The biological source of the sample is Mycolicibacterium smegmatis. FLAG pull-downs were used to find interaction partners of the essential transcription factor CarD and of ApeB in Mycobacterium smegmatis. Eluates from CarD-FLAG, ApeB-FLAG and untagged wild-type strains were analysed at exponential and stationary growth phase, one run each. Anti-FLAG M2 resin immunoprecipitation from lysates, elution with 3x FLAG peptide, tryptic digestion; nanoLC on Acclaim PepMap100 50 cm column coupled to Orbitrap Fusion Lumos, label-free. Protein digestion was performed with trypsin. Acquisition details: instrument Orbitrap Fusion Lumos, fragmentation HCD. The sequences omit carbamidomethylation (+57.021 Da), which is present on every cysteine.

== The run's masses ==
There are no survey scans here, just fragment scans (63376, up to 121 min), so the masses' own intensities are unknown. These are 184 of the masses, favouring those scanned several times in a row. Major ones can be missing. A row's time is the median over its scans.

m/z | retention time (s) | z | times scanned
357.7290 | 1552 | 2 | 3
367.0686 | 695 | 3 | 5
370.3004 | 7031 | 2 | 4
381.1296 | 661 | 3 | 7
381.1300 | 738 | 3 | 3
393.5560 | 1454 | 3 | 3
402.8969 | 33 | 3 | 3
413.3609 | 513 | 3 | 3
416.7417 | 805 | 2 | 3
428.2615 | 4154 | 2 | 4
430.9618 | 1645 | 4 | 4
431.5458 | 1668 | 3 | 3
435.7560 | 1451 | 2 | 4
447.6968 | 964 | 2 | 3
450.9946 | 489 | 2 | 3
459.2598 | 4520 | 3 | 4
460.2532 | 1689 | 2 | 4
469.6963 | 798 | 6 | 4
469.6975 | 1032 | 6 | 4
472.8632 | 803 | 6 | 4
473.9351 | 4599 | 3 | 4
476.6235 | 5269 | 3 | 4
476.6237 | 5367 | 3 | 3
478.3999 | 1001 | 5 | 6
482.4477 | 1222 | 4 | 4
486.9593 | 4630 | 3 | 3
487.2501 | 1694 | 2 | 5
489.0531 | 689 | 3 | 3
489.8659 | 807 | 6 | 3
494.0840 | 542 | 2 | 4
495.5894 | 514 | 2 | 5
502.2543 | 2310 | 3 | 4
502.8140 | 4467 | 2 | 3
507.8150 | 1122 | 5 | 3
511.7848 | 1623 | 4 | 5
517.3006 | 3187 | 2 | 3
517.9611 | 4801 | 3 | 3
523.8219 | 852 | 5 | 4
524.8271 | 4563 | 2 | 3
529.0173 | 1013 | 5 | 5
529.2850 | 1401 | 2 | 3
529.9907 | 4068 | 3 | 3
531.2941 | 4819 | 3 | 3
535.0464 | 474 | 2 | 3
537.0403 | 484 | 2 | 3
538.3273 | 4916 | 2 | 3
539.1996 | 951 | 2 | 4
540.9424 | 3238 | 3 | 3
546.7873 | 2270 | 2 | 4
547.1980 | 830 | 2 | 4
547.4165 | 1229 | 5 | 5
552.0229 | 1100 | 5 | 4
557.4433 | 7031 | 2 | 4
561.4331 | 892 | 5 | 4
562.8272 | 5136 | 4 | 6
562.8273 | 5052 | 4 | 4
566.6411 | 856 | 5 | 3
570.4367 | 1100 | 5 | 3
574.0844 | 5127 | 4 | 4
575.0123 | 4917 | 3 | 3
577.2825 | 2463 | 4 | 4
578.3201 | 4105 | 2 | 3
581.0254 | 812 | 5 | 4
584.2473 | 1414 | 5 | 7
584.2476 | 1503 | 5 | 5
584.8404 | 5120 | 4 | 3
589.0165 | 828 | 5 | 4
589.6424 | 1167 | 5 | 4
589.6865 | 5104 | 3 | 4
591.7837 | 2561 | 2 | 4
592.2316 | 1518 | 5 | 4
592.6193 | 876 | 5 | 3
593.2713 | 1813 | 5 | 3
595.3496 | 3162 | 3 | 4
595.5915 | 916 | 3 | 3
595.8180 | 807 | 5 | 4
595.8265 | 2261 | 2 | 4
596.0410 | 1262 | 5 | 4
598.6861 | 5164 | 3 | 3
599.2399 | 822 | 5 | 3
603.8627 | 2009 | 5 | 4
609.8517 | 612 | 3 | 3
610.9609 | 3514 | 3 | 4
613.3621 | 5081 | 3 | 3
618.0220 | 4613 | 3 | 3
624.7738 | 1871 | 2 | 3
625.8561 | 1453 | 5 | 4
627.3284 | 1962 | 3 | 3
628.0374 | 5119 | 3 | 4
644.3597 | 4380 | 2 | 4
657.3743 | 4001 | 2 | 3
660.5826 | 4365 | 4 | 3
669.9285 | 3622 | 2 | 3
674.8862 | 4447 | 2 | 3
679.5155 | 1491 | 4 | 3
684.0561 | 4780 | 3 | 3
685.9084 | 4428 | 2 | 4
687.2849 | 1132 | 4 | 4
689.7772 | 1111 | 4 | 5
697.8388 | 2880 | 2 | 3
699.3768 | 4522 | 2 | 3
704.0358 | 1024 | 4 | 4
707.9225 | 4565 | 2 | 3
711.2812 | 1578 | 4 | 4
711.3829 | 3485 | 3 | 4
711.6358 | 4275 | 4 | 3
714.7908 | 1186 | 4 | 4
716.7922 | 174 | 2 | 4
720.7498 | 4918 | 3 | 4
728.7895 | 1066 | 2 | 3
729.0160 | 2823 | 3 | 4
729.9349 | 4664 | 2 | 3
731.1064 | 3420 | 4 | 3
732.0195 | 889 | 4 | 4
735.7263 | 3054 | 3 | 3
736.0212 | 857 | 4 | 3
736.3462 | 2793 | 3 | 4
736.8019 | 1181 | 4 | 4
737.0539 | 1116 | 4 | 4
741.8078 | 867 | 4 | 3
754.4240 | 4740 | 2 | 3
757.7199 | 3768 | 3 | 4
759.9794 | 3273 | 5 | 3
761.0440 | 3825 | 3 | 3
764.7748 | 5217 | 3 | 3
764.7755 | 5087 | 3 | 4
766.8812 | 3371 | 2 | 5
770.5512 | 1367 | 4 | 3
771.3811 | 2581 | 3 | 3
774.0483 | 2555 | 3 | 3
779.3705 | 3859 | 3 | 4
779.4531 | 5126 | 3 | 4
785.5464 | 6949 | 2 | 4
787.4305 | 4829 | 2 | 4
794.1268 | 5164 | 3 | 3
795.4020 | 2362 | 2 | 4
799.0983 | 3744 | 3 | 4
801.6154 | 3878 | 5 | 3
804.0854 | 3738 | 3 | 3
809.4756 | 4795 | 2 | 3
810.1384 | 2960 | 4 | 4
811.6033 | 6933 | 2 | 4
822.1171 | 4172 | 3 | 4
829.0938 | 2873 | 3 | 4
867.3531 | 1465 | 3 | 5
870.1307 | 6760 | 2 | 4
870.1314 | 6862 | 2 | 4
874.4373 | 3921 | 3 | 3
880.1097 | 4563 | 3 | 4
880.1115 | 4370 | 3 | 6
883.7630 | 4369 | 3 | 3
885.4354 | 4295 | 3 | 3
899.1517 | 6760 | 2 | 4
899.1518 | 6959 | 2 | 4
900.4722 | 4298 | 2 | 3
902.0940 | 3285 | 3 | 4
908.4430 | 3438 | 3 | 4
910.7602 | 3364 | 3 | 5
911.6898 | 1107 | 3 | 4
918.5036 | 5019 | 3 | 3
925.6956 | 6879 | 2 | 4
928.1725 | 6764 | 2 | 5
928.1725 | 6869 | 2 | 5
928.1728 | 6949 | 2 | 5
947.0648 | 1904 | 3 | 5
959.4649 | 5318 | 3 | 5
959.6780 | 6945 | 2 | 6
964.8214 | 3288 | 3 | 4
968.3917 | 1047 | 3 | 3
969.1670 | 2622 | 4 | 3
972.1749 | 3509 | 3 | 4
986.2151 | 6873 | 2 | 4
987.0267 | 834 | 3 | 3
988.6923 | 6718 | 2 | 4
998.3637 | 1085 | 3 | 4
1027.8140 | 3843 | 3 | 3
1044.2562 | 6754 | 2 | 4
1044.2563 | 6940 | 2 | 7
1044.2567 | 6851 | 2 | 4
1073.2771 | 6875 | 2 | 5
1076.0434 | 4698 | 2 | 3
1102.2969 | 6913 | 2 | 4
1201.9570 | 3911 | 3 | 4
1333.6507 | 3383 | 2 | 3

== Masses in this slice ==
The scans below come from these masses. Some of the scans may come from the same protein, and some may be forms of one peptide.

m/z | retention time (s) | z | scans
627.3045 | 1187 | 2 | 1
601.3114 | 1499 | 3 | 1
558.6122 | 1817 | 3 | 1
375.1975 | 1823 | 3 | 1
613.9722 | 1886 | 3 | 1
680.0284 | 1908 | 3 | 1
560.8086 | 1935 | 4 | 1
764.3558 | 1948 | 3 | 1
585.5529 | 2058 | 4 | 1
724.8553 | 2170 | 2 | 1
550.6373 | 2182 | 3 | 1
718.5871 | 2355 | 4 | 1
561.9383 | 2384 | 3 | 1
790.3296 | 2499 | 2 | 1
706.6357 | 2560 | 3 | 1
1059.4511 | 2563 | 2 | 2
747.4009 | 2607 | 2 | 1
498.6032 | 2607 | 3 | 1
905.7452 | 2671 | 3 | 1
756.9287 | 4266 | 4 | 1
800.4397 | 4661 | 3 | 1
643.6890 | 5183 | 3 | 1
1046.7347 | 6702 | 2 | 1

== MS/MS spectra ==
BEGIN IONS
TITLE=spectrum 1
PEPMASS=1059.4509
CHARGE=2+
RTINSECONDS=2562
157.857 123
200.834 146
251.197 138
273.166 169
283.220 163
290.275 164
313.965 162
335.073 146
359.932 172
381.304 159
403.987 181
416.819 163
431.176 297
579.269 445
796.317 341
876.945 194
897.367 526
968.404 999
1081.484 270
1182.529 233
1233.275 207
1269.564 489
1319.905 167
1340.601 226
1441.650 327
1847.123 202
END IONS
Shortlist: {"TEEAMDTASTIATGCPFCR": 0.99}
From: Iron-sulfur-binding reductase (MSMEI_0673, I7FE09)
Labelled peaks: 968.404 = y8; 897.367 = y7; 1269.564 = y11; 579.269 = y4; 796.317 = y6; 1441.650 = y13; 431.176 = b4; 1081.484 = y9; 1182.529 = y10; 1340.601 = y12

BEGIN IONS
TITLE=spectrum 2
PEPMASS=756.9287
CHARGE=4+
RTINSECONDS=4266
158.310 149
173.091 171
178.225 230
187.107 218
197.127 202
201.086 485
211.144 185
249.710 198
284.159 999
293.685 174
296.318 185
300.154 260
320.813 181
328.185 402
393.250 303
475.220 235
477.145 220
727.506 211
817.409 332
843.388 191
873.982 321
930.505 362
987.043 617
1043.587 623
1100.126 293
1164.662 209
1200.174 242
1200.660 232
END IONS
Shortlist: {"AEVLDVAQLLLNSLDTSKVTLPEKGTAAK": 0.60}
From: Iron-sulfur-binding reductase (MSMEI_0673, I7FE09), if the peptide is right
Labelled peaks: 1043.587 = y20(2+); 987.043 = y19(2+); 201.086 = b2; 328.185 = int VLD; 930.505 = y18(2+); 1100.126 = y21(2+); 300.154 = b3; 187.107 = y4-NH3(2+); 173.091 = a2

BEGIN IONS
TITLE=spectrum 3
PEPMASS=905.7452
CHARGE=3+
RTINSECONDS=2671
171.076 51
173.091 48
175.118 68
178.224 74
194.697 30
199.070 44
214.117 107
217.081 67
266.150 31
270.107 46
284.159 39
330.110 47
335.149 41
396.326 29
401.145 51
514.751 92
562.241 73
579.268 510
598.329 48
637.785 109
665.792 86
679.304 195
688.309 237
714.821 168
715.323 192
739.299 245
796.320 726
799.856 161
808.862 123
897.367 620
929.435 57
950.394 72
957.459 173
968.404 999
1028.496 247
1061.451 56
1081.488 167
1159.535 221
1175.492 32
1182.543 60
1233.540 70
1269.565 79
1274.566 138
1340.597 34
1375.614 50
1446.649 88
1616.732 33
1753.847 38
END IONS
Against scan 1, this peptide measures about 597.33 Da heavier. The peaks in common include scan 1's y4, y6, y7, y8, y9, y10, y11 and y12. Moved by the same mass: scan 1's b4 to 1028.496 (b9 here).
Shortlist: {"VNVERTEEAMDTASTIATGCPFCR": 0.99}
From: Iron-sulfur-binding reductase (MSMEI_0673, I7FE09)
Labelled peaks: 968.404 = y8; 796.320 = y6; 897.367 = y7; 579.268 = y4; 1028.496 = b9; 739.299 = y5; 688.309 = b12(2+); 1159.535 = b10; 679.304 = b12-H2O(2+); 715.323 = b13-H2O(2+) M+1; 957.459 = b8; 714.821 = b13-H2O(2+); 1081.488 = y9; 1274.566 = b11; 808.862 = b15-H2O(2+); 637.785 = b11(2+); 214.117 = b2; 514.751 = b9(2+); 1446.649 = b13; 1269.565 = y11; 562.241 = y4-NH3; 950.394 = y8-H2O; 175.118 = y1; 217.081 = int DT; 1182.543 = y10; 1375.614 = b12; 173.091 = int TA; 598.329 = b5; 199.070 = int DT-H2O; 335.149 = y2; 1340.597 = y12

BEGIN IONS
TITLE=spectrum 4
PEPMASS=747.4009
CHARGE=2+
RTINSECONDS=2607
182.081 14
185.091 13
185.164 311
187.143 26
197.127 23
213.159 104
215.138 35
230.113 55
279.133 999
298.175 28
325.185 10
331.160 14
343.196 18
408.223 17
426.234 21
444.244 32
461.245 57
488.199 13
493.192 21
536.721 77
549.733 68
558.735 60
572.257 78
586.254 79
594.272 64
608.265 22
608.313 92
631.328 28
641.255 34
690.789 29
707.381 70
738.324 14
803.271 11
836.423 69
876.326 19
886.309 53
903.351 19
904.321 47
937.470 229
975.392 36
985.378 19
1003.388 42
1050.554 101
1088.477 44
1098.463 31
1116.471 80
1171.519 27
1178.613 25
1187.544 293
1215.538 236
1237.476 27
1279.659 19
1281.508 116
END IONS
Shortlist: {"ITTQITEVFGQTR": 0.99}
From: Iron-sulfur-binding reductase (MSMEI_0673, I7FE09)
Labelled peaks: 937.470 = y8; 1050.554 = y9; 608.313 = y5; 707.381 = y6; 836.423 = y7; 461.245 = y4; 215.138 = b2; 444.244 = b4; 298.175 = b3-H2O; 631.328 = y11-H2O(2+); 187.143 = a2; 1178.613 = y10; 197.127 = b2-H2O; 426.234 = b4-H2O; 1279.659 = y11; 343.196 = int TQI; 331.160 = int TTQ; 325.185 = int TQI-H2O

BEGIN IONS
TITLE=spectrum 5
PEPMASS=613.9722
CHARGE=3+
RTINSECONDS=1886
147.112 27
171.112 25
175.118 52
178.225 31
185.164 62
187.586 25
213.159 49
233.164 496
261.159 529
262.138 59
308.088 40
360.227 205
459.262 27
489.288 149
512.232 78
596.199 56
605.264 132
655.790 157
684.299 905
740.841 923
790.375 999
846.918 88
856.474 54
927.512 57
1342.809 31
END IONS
Shortlist: {"FLVLGTGETCTGDSARR": 0.99}
From: Iron-sulfur-binding reductase (MSMEI_0673, I7FE09)
Labelled peaks: 790.375 = y15(2+); 740.841 = y14(2+); 684.299 = y13(2+); 261.159 = b2; 233.164 = a2; 360.227 = b3; 655.790 = y12(2+); 489.288 = y4; 605.264 = y11(2+); 846.918 = y16(2+); 512.232 = y9(2+); 185.164 = int LV-CO; 175.118 = y1; 213.159 = int LV; 171.112 = int LG

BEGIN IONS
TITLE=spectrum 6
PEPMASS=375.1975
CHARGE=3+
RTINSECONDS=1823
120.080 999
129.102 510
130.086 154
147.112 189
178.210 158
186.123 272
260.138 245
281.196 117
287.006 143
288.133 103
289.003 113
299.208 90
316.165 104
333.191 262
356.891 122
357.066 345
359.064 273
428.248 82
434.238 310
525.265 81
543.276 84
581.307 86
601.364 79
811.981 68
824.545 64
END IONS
Shortlist: {"GKIEDFTWK": 0.99}
From: Iron-sulfur-binding reductase (MSMEI_0673, I7FE09)
Labelled peaks: 120.080 = imm(F); 129.102 = y1-H2O; 434.238 = y3; 186.123 = b2; 333.191 = y2; 260.138 = int TW-CO; 147.112 = y1; 130.086 = y1-NH3; 281.196 = b3-H2O; 316.165 = y2-NH3; 288.133 = int TW; 299.208 = b3; 581.307 = y4; 543.276 = b5; 428.248 = b4; 525.265 = b5-H2O

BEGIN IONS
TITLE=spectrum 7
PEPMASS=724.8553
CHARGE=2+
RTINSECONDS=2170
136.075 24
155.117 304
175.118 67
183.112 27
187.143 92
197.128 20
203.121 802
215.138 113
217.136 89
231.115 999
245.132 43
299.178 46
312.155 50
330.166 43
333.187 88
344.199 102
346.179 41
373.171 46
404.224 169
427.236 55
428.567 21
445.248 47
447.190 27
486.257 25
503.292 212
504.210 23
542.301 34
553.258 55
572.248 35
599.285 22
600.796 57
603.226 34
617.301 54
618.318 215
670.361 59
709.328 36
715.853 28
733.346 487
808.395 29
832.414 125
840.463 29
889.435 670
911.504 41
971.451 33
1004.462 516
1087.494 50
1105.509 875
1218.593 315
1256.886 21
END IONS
Shortlist: {"VMITDGVDDVAASR": 0.99}
From: Iron-sulfur-binding reductase (MSMEI_0673, I7FE09)
Labelled peaks: 231.115 = b2; 1105.509 = y11; 203.121 = a2; 889.435 = y9; 1004.462 = y10; 733.346 = y7; 1218.593 = y12; 618.318 = y6; 503.292 = y5; 404.224 = y4; 832.414 = y8; 215.138 = int IT; 344.199 = b3; 187.143 = int IT-CO; 217.136 = int MI-CO; 333.187 = y3; 175.118 = y1; 600.796 = y12-H2O(2+); 427.236 = b4-H2O; 553.258 = y11(2+); 617.301 = b6; 1087.494 = y11-H2O; 445.248 = b4; 373.171 = int TDGV; 245.132 = int MI; 346.179 = int MIT; 715.853 = precursor-H2O(2+); 599.285 = b6-H2O; 197.128 = int IT-H2O
Probable second peptide in the scan: VTEFYVYGQGER, 2+, precursor 724.35. Ions: 330.166 = b3; 709.328 = y6; 808.395 = y7; 971.451 = y8

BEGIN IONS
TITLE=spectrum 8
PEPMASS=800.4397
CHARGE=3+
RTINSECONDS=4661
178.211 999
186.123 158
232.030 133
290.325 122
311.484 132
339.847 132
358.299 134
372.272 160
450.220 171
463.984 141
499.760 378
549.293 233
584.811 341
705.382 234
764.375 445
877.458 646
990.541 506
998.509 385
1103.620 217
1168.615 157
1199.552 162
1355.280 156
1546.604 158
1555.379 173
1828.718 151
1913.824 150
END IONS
Shortlist: {"NVEKAEVLDVAQLLLNSLDTSK": 0.90}
From: Iron-sulfur-binding reductase (MSMEI_0673, I7FE09)
Labelled peaks: 877.458 = y8; 990.541 = y9; 764.375 = y7; 998.509 = b9; 499.760 = b9(2+); 584.811 = b11(2+); 705.382 = b13(2+); 549.293 = b10(2+); 1103.620 = y10; 450.220 = y4; 186.123 = a2; 1168.615 = b11

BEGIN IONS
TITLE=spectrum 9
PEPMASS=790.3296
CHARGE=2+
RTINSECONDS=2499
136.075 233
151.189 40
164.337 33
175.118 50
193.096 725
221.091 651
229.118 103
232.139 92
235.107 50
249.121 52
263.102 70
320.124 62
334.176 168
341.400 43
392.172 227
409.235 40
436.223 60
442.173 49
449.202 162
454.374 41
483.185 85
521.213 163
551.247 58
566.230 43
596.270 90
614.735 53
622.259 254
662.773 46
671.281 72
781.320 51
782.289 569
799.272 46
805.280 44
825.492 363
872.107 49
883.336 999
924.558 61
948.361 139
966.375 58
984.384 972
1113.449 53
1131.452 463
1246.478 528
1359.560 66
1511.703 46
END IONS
Shortlist: {"GYLDFTTCTECGR": 0.99}
From: Iron-sulfur-binding reductase (MSMEI_0673, I7FE09)
Labelled peaks: 883.336 = y7; 984.384 = y8; 193.096 = a2; 221.091 = b2; 782.289 = y6; 1246.478 = y10; 1131.452 = y9; 622.259 = y5; 136.075 = imm(Y); 392.172 = y3; 334.176 = b3; 521.213 = y4; 449.202 = b4; 229.118 = int LD; 232.139 = y2; 596.270 = b5; 671.281 = y11-H2O(2+); 263.102 = int DF; 1359.560 = y11; 966.375 = y8-H2O; 614.735 = y10-H2O(2+); 1113.449 = y9-H2O; 249.121 = int FT; 781.320 = precursor-H2O(2+); 175.118 = y1; 235.107 = int DF-CO; 442.173 = y7(2+); 566.230 = y9(2+)

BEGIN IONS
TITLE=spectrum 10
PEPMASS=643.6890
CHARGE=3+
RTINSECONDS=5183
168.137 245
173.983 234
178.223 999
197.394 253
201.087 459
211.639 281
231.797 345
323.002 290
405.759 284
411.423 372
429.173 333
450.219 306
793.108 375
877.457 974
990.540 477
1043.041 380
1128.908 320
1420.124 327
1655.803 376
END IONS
Compared with scan 8, this peptide measures about 470.25 Da lighter. The peaks in common include that scan's y4, y8 and y9.
Shortlist: {"AEVLDVAQLLLNSLDTSK": 0.60}
From: Iron-sulfur-binding reductase (MSMEI_0673, I7FE09), if the peptide is right
Labelled peaks: 877.457 = y8; 990.540 = y9; 201.087 = b2; 450.219 = y4

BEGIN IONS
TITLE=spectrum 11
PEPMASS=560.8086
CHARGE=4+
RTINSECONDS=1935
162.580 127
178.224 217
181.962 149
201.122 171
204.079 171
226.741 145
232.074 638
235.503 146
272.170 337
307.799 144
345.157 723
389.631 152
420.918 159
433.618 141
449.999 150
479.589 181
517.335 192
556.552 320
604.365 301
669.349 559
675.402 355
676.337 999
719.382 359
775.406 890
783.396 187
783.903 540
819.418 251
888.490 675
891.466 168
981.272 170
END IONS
Shortlist: {"HNKVYEAPRELVEASGVTLK": 0.90}
From: Iron-sulfur-binding reductase (MSMEI_0673, I7FE09)
Labelled peaks: 669.349 = b11(2+); 675.402 = y7; 556.552 = precursor-NH3(4+); 604.365 = y6; 517.335 = y5; 783.396 = b13(2+); 479.589 = b12(3+)
Probable second peptide in the scan: CAIVFQEPR, 2+, precursor 560.29. Ions: 232.074 = b2; 272.170 = y2; 345.157 = b3; 676.337 = y5; 775.406 = y6; 888.490 = y7

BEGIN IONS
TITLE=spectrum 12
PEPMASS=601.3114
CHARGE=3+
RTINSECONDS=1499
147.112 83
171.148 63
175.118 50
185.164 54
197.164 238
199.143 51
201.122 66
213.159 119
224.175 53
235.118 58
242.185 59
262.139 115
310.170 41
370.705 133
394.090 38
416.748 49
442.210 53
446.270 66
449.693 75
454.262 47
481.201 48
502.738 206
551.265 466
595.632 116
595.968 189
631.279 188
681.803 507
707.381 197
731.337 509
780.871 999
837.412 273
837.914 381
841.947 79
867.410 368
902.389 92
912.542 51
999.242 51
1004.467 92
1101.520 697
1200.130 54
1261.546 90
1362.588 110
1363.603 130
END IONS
Shortlist: {"KIVVTCPHCFNTIGR": 0.99}
From: Iron-sulfur-binding reductase (MSMEI_0673, I7FE09)
Labelled peaks: 780.871 = y13(2+); 1101.520 = y9; 731.337 = y12(2+); 681.803 = y11(2+); 551.265 = y9(2+); 837.914 = y14(2+) M+1; 867.410 = y7; 837.412 = y14(2+); 502.738 = y8(2+); 707.381 = y6; 595.968 = precursor-NH3(3+) M+1; 631.279 = y10(2+); 1363.603 = y11 M+1; 213.159 = int IV; 595.632 = precursor-NH3(3+); 1362.588 = y11; 1004.467 = y8; 1261.546 = y10; 446.270 = y4; 201.122 = int VT; 171.148 = int VV-CO; 242.185 = b2; 235.118 = int PH; 185.164 = int IV-CO; 224.175 = b2-H2O; 199.143 = int VV; 175.118 = y1

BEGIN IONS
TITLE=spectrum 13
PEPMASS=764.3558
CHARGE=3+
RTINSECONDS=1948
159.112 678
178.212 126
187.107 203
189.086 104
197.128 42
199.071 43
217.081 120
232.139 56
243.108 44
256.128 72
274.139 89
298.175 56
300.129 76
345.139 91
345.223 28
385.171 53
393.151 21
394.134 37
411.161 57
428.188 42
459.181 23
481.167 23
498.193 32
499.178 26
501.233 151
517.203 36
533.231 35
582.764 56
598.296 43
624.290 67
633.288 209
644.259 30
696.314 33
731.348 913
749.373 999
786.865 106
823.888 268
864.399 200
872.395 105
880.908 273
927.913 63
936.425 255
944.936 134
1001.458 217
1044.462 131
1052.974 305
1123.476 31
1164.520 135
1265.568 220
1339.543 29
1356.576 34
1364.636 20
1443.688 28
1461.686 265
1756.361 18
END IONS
Shortlist: {"SVSEQNGQPVTYHDPCFLGR": 0.99}
From: Iron-sulfur-binding reductase (MSMEI_0673, I7FE09)
Labelled peaks: 749.373 = y6; 731.348 = y12(2+); 159.112 = a2; 1052.974 = y18(2+); 880.908 = y15(2+); 823.888 = y14(2+); 1461.686 = y12; 936.425 = y16-NH3(2+); 1265.568 = y10; 1001.458 = y8; 633.288 = y10(2+); 187.107 = b2; 864.399 = y7; 501.233 = y8(2+); 1164.520 = y9; 944.936 = y16(2+); 1044.462 = y18-NH3(2+); 217.081 = int SE; 786.865 = y13-NH3(2+); 872.395 = y15-NH3(2+); 189.086 = int SE-CO; 345.139 = int SEQ; 274.139 = b3; 300.129 = int QNG; 256.128 = b3-H2O; 232.139 = y2; 298.175 = int PVT; 582.764 = y9(2+); 385.171 = b4-H2O; 243.108 = int QN; 199.071 = int SE-H2O; 598.296 = int PVTYH; 197.128 = int PV; 428.188 = int QNGQ; 517.203 = int TYHD; 1443.688 = y12-H2O; 345.223 = y3; 459.181 = int SEQN; 1364.636 = y11

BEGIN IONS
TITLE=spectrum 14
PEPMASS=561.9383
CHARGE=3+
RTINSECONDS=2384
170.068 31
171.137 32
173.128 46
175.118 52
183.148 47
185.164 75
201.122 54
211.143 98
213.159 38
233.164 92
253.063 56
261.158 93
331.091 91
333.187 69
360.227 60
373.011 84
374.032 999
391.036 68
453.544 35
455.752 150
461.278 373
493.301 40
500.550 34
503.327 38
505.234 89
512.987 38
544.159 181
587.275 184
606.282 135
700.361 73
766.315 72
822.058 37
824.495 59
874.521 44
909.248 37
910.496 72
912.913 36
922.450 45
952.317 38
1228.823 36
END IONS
Relative to scan 5, the neutral mass is about 156.10 Da lighter. The peaks in common include scan 5's b2, b3 and y1. Moved by the same mass: that scan's y4 to 333.187 (y3 here).
Shortlist: {"FLVLGTGETCTGDSAR": 0.90}
From: Iron-sulfur-binding reductase (MSMEI_0673, I7FE09)
Labelled peaks: 606.282 = y6; 261.158 = b2; 233.164 = a2; 505.234 = y5; 766.315 = y7; 333.187 = y3; 360.227 = b3; 175.118 = y1

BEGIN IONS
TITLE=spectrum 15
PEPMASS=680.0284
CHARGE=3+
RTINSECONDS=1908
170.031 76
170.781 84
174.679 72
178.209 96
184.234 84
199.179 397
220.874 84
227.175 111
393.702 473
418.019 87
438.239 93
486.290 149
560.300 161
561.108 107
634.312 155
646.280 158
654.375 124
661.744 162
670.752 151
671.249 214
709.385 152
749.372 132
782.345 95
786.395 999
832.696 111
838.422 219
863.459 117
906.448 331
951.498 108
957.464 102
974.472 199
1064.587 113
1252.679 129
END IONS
Shortlist: {"ILGEKPSPLESTPEGGLGEK": 0.90}
From: Iron-sulfur-binding reductase (MSMEI_0673, I7FE09)
Labelled peaks: 786.395 = y8; 393.702 = y8(2+); 199.179 = a2; 906.448 = y18(2+); 974.472 = y10; 560.300 = y6; 749.372 = y15(2+); 1252.679 = b12; 1064.587 = b10; 227.175 = b2

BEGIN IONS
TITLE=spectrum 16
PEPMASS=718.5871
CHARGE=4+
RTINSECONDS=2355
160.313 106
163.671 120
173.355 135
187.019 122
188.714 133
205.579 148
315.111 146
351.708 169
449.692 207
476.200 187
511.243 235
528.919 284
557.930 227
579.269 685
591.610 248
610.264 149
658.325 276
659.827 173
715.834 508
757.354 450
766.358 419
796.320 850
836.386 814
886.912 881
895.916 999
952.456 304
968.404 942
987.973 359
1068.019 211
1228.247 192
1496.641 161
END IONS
Relative to scan 3, this peptide measures about 156.11 Da heavier. Recurring here: scan 3's y4, y6 and y8. Shifted by that mass, divided by the ion's charge: that scan's b11(2+) to 715.834 (b12(2+) here), b12(2+) to 766.358 (b13(2+) here).
Shortlist: {"RVNVERTEEAMDTASTIATGCPFCR": 0.90}
From: Iron-sulfur-binding reductase (MSMEI_0673, I7FE09)
Labelled peaks: 895.916 = b16(2+); 968.404 = y8; 886.912 = b16-H2O(2+); 796.320 = y6; 836.386 = b15-H2O(2+); 579.269 = y4; 715.834 = b12(2+); 757.354 = b13-H2O(2+); 766.358 = b13(2+); 987.973 = b18(2+); 952.456 = b17(2+); 658.325 = b11(2+); 511.243 = b13(3+); 315.111 = int GCP

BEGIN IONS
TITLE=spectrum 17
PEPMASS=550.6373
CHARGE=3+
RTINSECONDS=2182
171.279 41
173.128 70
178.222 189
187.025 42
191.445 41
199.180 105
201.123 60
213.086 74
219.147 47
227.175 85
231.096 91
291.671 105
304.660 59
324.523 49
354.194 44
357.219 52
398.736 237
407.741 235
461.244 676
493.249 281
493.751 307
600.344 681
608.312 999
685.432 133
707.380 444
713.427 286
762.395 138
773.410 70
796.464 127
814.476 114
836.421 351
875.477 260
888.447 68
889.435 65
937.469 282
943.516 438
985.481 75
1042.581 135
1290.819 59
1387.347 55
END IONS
Against scan 4, the neutral mass is about 156.10 Da heavier. Shared peaks include that scan's y4, y5, y6, y7 and y8. Moved by the same mass: that scan's b4 to 600.344 (b5 here).
Shortlist: {"RITTQITEVFGQTR": 0.90}
From: Iron-sulfur-binding reductase (MSMEI_0673, I7FE09)
Labelled peaks: 608.312 = y5; 600.344 = b5; 461.244 = y4; 707.380 = y6; 943.516 = b8; 836.421 = y7; 713.427 = b6; 937.469 = y8; 398.736 = b7-H2O(2+); 407.741 = b7(2+); 1042.581 = b9; 685.432 = a6; 796.464 = b7-H2O; 814.476 = b7; 291.671 = b5-H2O(2+); 231.096 = int TE; 213.086 = int TE-H2O; 304.660 = y5(2+); 357.219 = b6(2+); 354.194 = y6(2+)

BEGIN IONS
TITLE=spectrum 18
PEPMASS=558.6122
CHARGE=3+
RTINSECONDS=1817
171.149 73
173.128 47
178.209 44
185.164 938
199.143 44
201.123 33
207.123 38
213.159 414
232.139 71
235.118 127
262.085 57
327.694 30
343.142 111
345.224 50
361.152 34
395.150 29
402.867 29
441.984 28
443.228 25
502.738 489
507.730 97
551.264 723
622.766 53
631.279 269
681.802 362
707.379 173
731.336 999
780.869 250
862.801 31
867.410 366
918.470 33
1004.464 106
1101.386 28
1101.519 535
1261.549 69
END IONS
Compared with scan 12, the neutral mass is about 128.10 Da lighter. The peaks in common include scan 12's y8(2+), y9, y9(2+), y10, y10(2+), y11(2+), y12(2+) and y13(2+).
Shortlist: {"IVVTCPHCFNTIGR": 0.99}
From: Iron-sulfur-binding reductase (MSMEI_0673, I7FE09)
Labelled peaks: 731.336 = y12(2+); 185.164 = a2; 551.264 = y9(2+); 1101.519 = y9; 502.738 = y8(2+); 213.159 = b2; 867.410 = y7; 681.802 = y11(2+); 631.279 = y10(2+); 780.869 = y13(2+); 707.379 = y6; 235.118 = int PH; 343.142 = int VTC-H2O; 1004.464 = y8; 171.149 = int VV-CO; 232.139 = y2; 1261.549 = y10; 262.085 = int TC; 622.766 = y10-NH3(2+); 345.224 = y3; 173.128 = int VT-CO; 199.143 = int VV; 207.123 = int PH-CO; 361.152 = int VTC; 201.123 = int VT; 395.150 = int CPH

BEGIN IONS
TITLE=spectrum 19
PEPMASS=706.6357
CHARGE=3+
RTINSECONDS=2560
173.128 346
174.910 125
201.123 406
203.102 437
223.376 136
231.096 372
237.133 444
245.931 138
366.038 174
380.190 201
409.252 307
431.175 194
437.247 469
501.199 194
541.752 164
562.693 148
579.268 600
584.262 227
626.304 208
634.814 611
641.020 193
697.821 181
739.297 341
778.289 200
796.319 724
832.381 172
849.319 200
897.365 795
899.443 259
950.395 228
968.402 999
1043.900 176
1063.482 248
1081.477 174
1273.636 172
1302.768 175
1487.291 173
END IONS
Same neutral mass as scan 1, in a different charge state and at about the same time. Shared peaks include that scan's b4, y4, y6, y7, y8 and y9.
Shortlist: {"TEEAMDTASTIATGCPFCR": 0.99}
From: Iron-sulfur-binding reductase (MSMEI_0673, I7FE09)
Labelled peaks: 968.402 = y8; 897.365 = y7; 796.319 = y6; 579.268 = y4; 203.102 = a2; 231.096 = b2; 739.297 = y5; 1063.482 = y9-H2O; 950.395 = y8-H2O; 778.289 = b7; 849.319 = b8; 431.175 = b4; 1081.477 = y9

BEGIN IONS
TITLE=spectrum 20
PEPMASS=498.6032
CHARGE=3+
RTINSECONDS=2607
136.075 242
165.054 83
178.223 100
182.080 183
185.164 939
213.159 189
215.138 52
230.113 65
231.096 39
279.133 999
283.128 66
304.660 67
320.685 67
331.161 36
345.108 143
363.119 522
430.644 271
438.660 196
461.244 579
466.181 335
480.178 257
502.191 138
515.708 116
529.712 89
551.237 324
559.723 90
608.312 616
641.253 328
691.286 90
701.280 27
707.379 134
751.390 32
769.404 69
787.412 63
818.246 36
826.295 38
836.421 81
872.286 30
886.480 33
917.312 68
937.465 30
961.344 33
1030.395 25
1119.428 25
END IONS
The same neutral mass as scan 4, at another charge and at about the same time. Recurring here: that scan's b2, y4, y5, y6, y7 and y8.
Shortlist: {"ITTQITEVFGQTR": 0.99}
From: Iron-sulfur-binding reductase (MSMEI_0673, I7FE09)
Labelled peaks: 608.312 = y5; 461.244 = y4; 707.379 = y6; 836.421 = y7; 769.404 = b7-H2O; 304.660 = y5(2+); 787.412 = b7; 215.138 = b2; 331.161 = int TTQ; 886.480 = b8; 937.465 = y8

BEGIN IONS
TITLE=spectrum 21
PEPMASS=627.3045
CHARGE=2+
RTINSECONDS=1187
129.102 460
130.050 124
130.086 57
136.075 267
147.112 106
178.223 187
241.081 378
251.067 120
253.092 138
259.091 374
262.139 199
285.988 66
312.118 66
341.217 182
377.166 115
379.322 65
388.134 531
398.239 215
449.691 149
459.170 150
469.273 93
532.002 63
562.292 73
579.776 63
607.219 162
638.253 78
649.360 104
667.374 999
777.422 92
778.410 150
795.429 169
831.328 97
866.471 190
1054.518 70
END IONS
Shortlist: no confident match

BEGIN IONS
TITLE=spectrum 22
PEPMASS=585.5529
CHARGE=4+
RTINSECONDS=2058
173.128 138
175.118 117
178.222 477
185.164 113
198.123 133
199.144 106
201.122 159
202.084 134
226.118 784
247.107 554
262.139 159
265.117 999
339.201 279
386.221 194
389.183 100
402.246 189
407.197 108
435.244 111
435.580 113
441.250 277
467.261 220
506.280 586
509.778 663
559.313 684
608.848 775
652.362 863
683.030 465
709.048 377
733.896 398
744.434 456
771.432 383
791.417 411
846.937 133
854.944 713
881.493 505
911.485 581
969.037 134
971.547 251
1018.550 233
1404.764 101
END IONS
Shortlist: {"EYPQLGANYSVVHHTQLLNR": 0.99}
From: Iron-sulfur-binding reductase (MSMEI_0673, I7FE09)
Labelled peaks: 265.117 = a2; 652.362 = y11(2+); 226.118 = int PQ; 608.848 = y10(2+); 854.944 = y15(2+); 559.313 = y9(2+); 509.778 = y8(2+); 911.485 = y16(2+); 881.493 = y7; 683.030 = y18(3+); 744.434 = y6; 733.896 = y12(2+); 339.201 = int PQL; 441.250 = y7(2+); 1018.550 = y8; 467.261 = int PQLGA; 402.246 = y3; 198.123 = int PQ-CO; 175.118 = y1; 435.580 = y11(3+) M+1; 435.244 = y11(3+); 199.144 = int VV; 389.183 = int YPQ

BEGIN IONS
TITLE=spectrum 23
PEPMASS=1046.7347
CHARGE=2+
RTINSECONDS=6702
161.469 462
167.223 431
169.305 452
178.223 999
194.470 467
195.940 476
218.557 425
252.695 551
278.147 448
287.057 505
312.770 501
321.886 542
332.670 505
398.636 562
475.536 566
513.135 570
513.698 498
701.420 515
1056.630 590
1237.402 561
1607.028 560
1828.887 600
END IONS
Shortlist: no confident match

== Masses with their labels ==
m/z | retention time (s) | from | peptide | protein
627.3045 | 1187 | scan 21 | not assigned | -
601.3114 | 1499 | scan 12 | KIVVTCPHCFNTIGR | Iron-sulfur-binding reductase (I7FE09)
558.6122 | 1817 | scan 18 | IVVTCPHCFNTIGR | Iron-sulfur-binding reductase (I7FE09)
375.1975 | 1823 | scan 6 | GKIEDFTWK | Iron-sulfur-binding reductase (I7FE09)
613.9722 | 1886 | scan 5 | FLVLGTGETCTGDSARR | Iron-sulfur-binding reductase (I7FE09)
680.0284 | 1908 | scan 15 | ILGEKPSPLESTPEGGLGEK | Iron-sulfur-binding reductase (I7FE09)
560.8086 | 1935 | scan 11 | HNKVYEAPRELVEASGVTLK | Iron-sulfur-binding reductase (I7FE09)
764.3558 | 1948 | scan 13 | SVSEQNGQPVTYHDPCFLGR | Iron-sulfur-binding reductase (I7FE09)
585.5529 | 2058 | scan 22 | EYPQLGANYSVVHHTQLLNR | Iron-sulfur-binding reductase (I7FE09)
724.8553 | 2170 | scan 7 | VMITDGVDDVAASR | Iron-sulfur-binding reductase (I7FE09)
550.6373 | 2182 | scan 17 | RITTQITEVFGQTR | Iron-sulfur-binding reductase (I7FE09)
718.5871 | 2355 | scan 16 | RVNVERTEEAMDTASTIATGCPFCR | Iron-sulfur-binding reductase (I7FE09)
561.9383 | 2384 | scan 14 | FLVLGTGETCTGDSAR | Iron-sulfur-binding reductase (I7FE09)
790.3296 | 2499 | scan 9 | GYLDFTTCTECGR | Iron-sulfur-binding reductase (I7FE09)
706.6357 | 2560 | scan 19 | TEEAMDTASTIATGCPFCR | Iron-sulfur-binding reductase (I7FE09)
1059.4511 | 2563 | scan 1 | TEEAMDTASTIATGCPFCR | Iron-sulfur-binding reductase (I7FE09)
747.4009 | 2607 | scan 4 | ITTQITEVFGQTR | Iron-sulfur-binding reductase (I7FE09)
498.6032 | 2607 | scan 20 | ITTQITEVFGQTR | Iron-sulfur-binding reductase (I7FE09)
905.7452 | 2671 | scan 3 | VNVERTEEAMDTASTIATGCPFCR | Iron-sulfur-binding reductase (I7FE09)
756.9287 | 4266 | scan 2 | AEVLDVAQLLLNSLDTSKVTLPEKGTAAK (uncertain) | Iron-sulfur-binding reductase (I7FE09), if the peptide is right
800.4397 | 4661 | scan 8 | NVEKAEVLDVAQLLLNSLDTSK | Iron-sulfur-binding reductase (I7FE09)
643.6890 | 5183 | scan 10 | AEVLDVAQLLLNSLDTSK (uncertain) | Iron-sulfur-binding reductase (I7FE09), if the peptide is right
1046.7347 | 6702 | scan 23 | not assigned | -

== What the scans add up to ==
- Scans 1, 3, 4, 5, 6, 7, 8, 9, 11, 12, 13, 14, 15, 16, 17, 18, 19, 20 and 22: 17 peptides of Iron-sulfur-binding reductase (MSMEI_0673, I7FE09). These scans cover residues 54-67, 285-306, 340-359, 529-545, 576-610, 622-661 and 689-749 of its 1042 residues. Scans 2 and 10 may belong here too.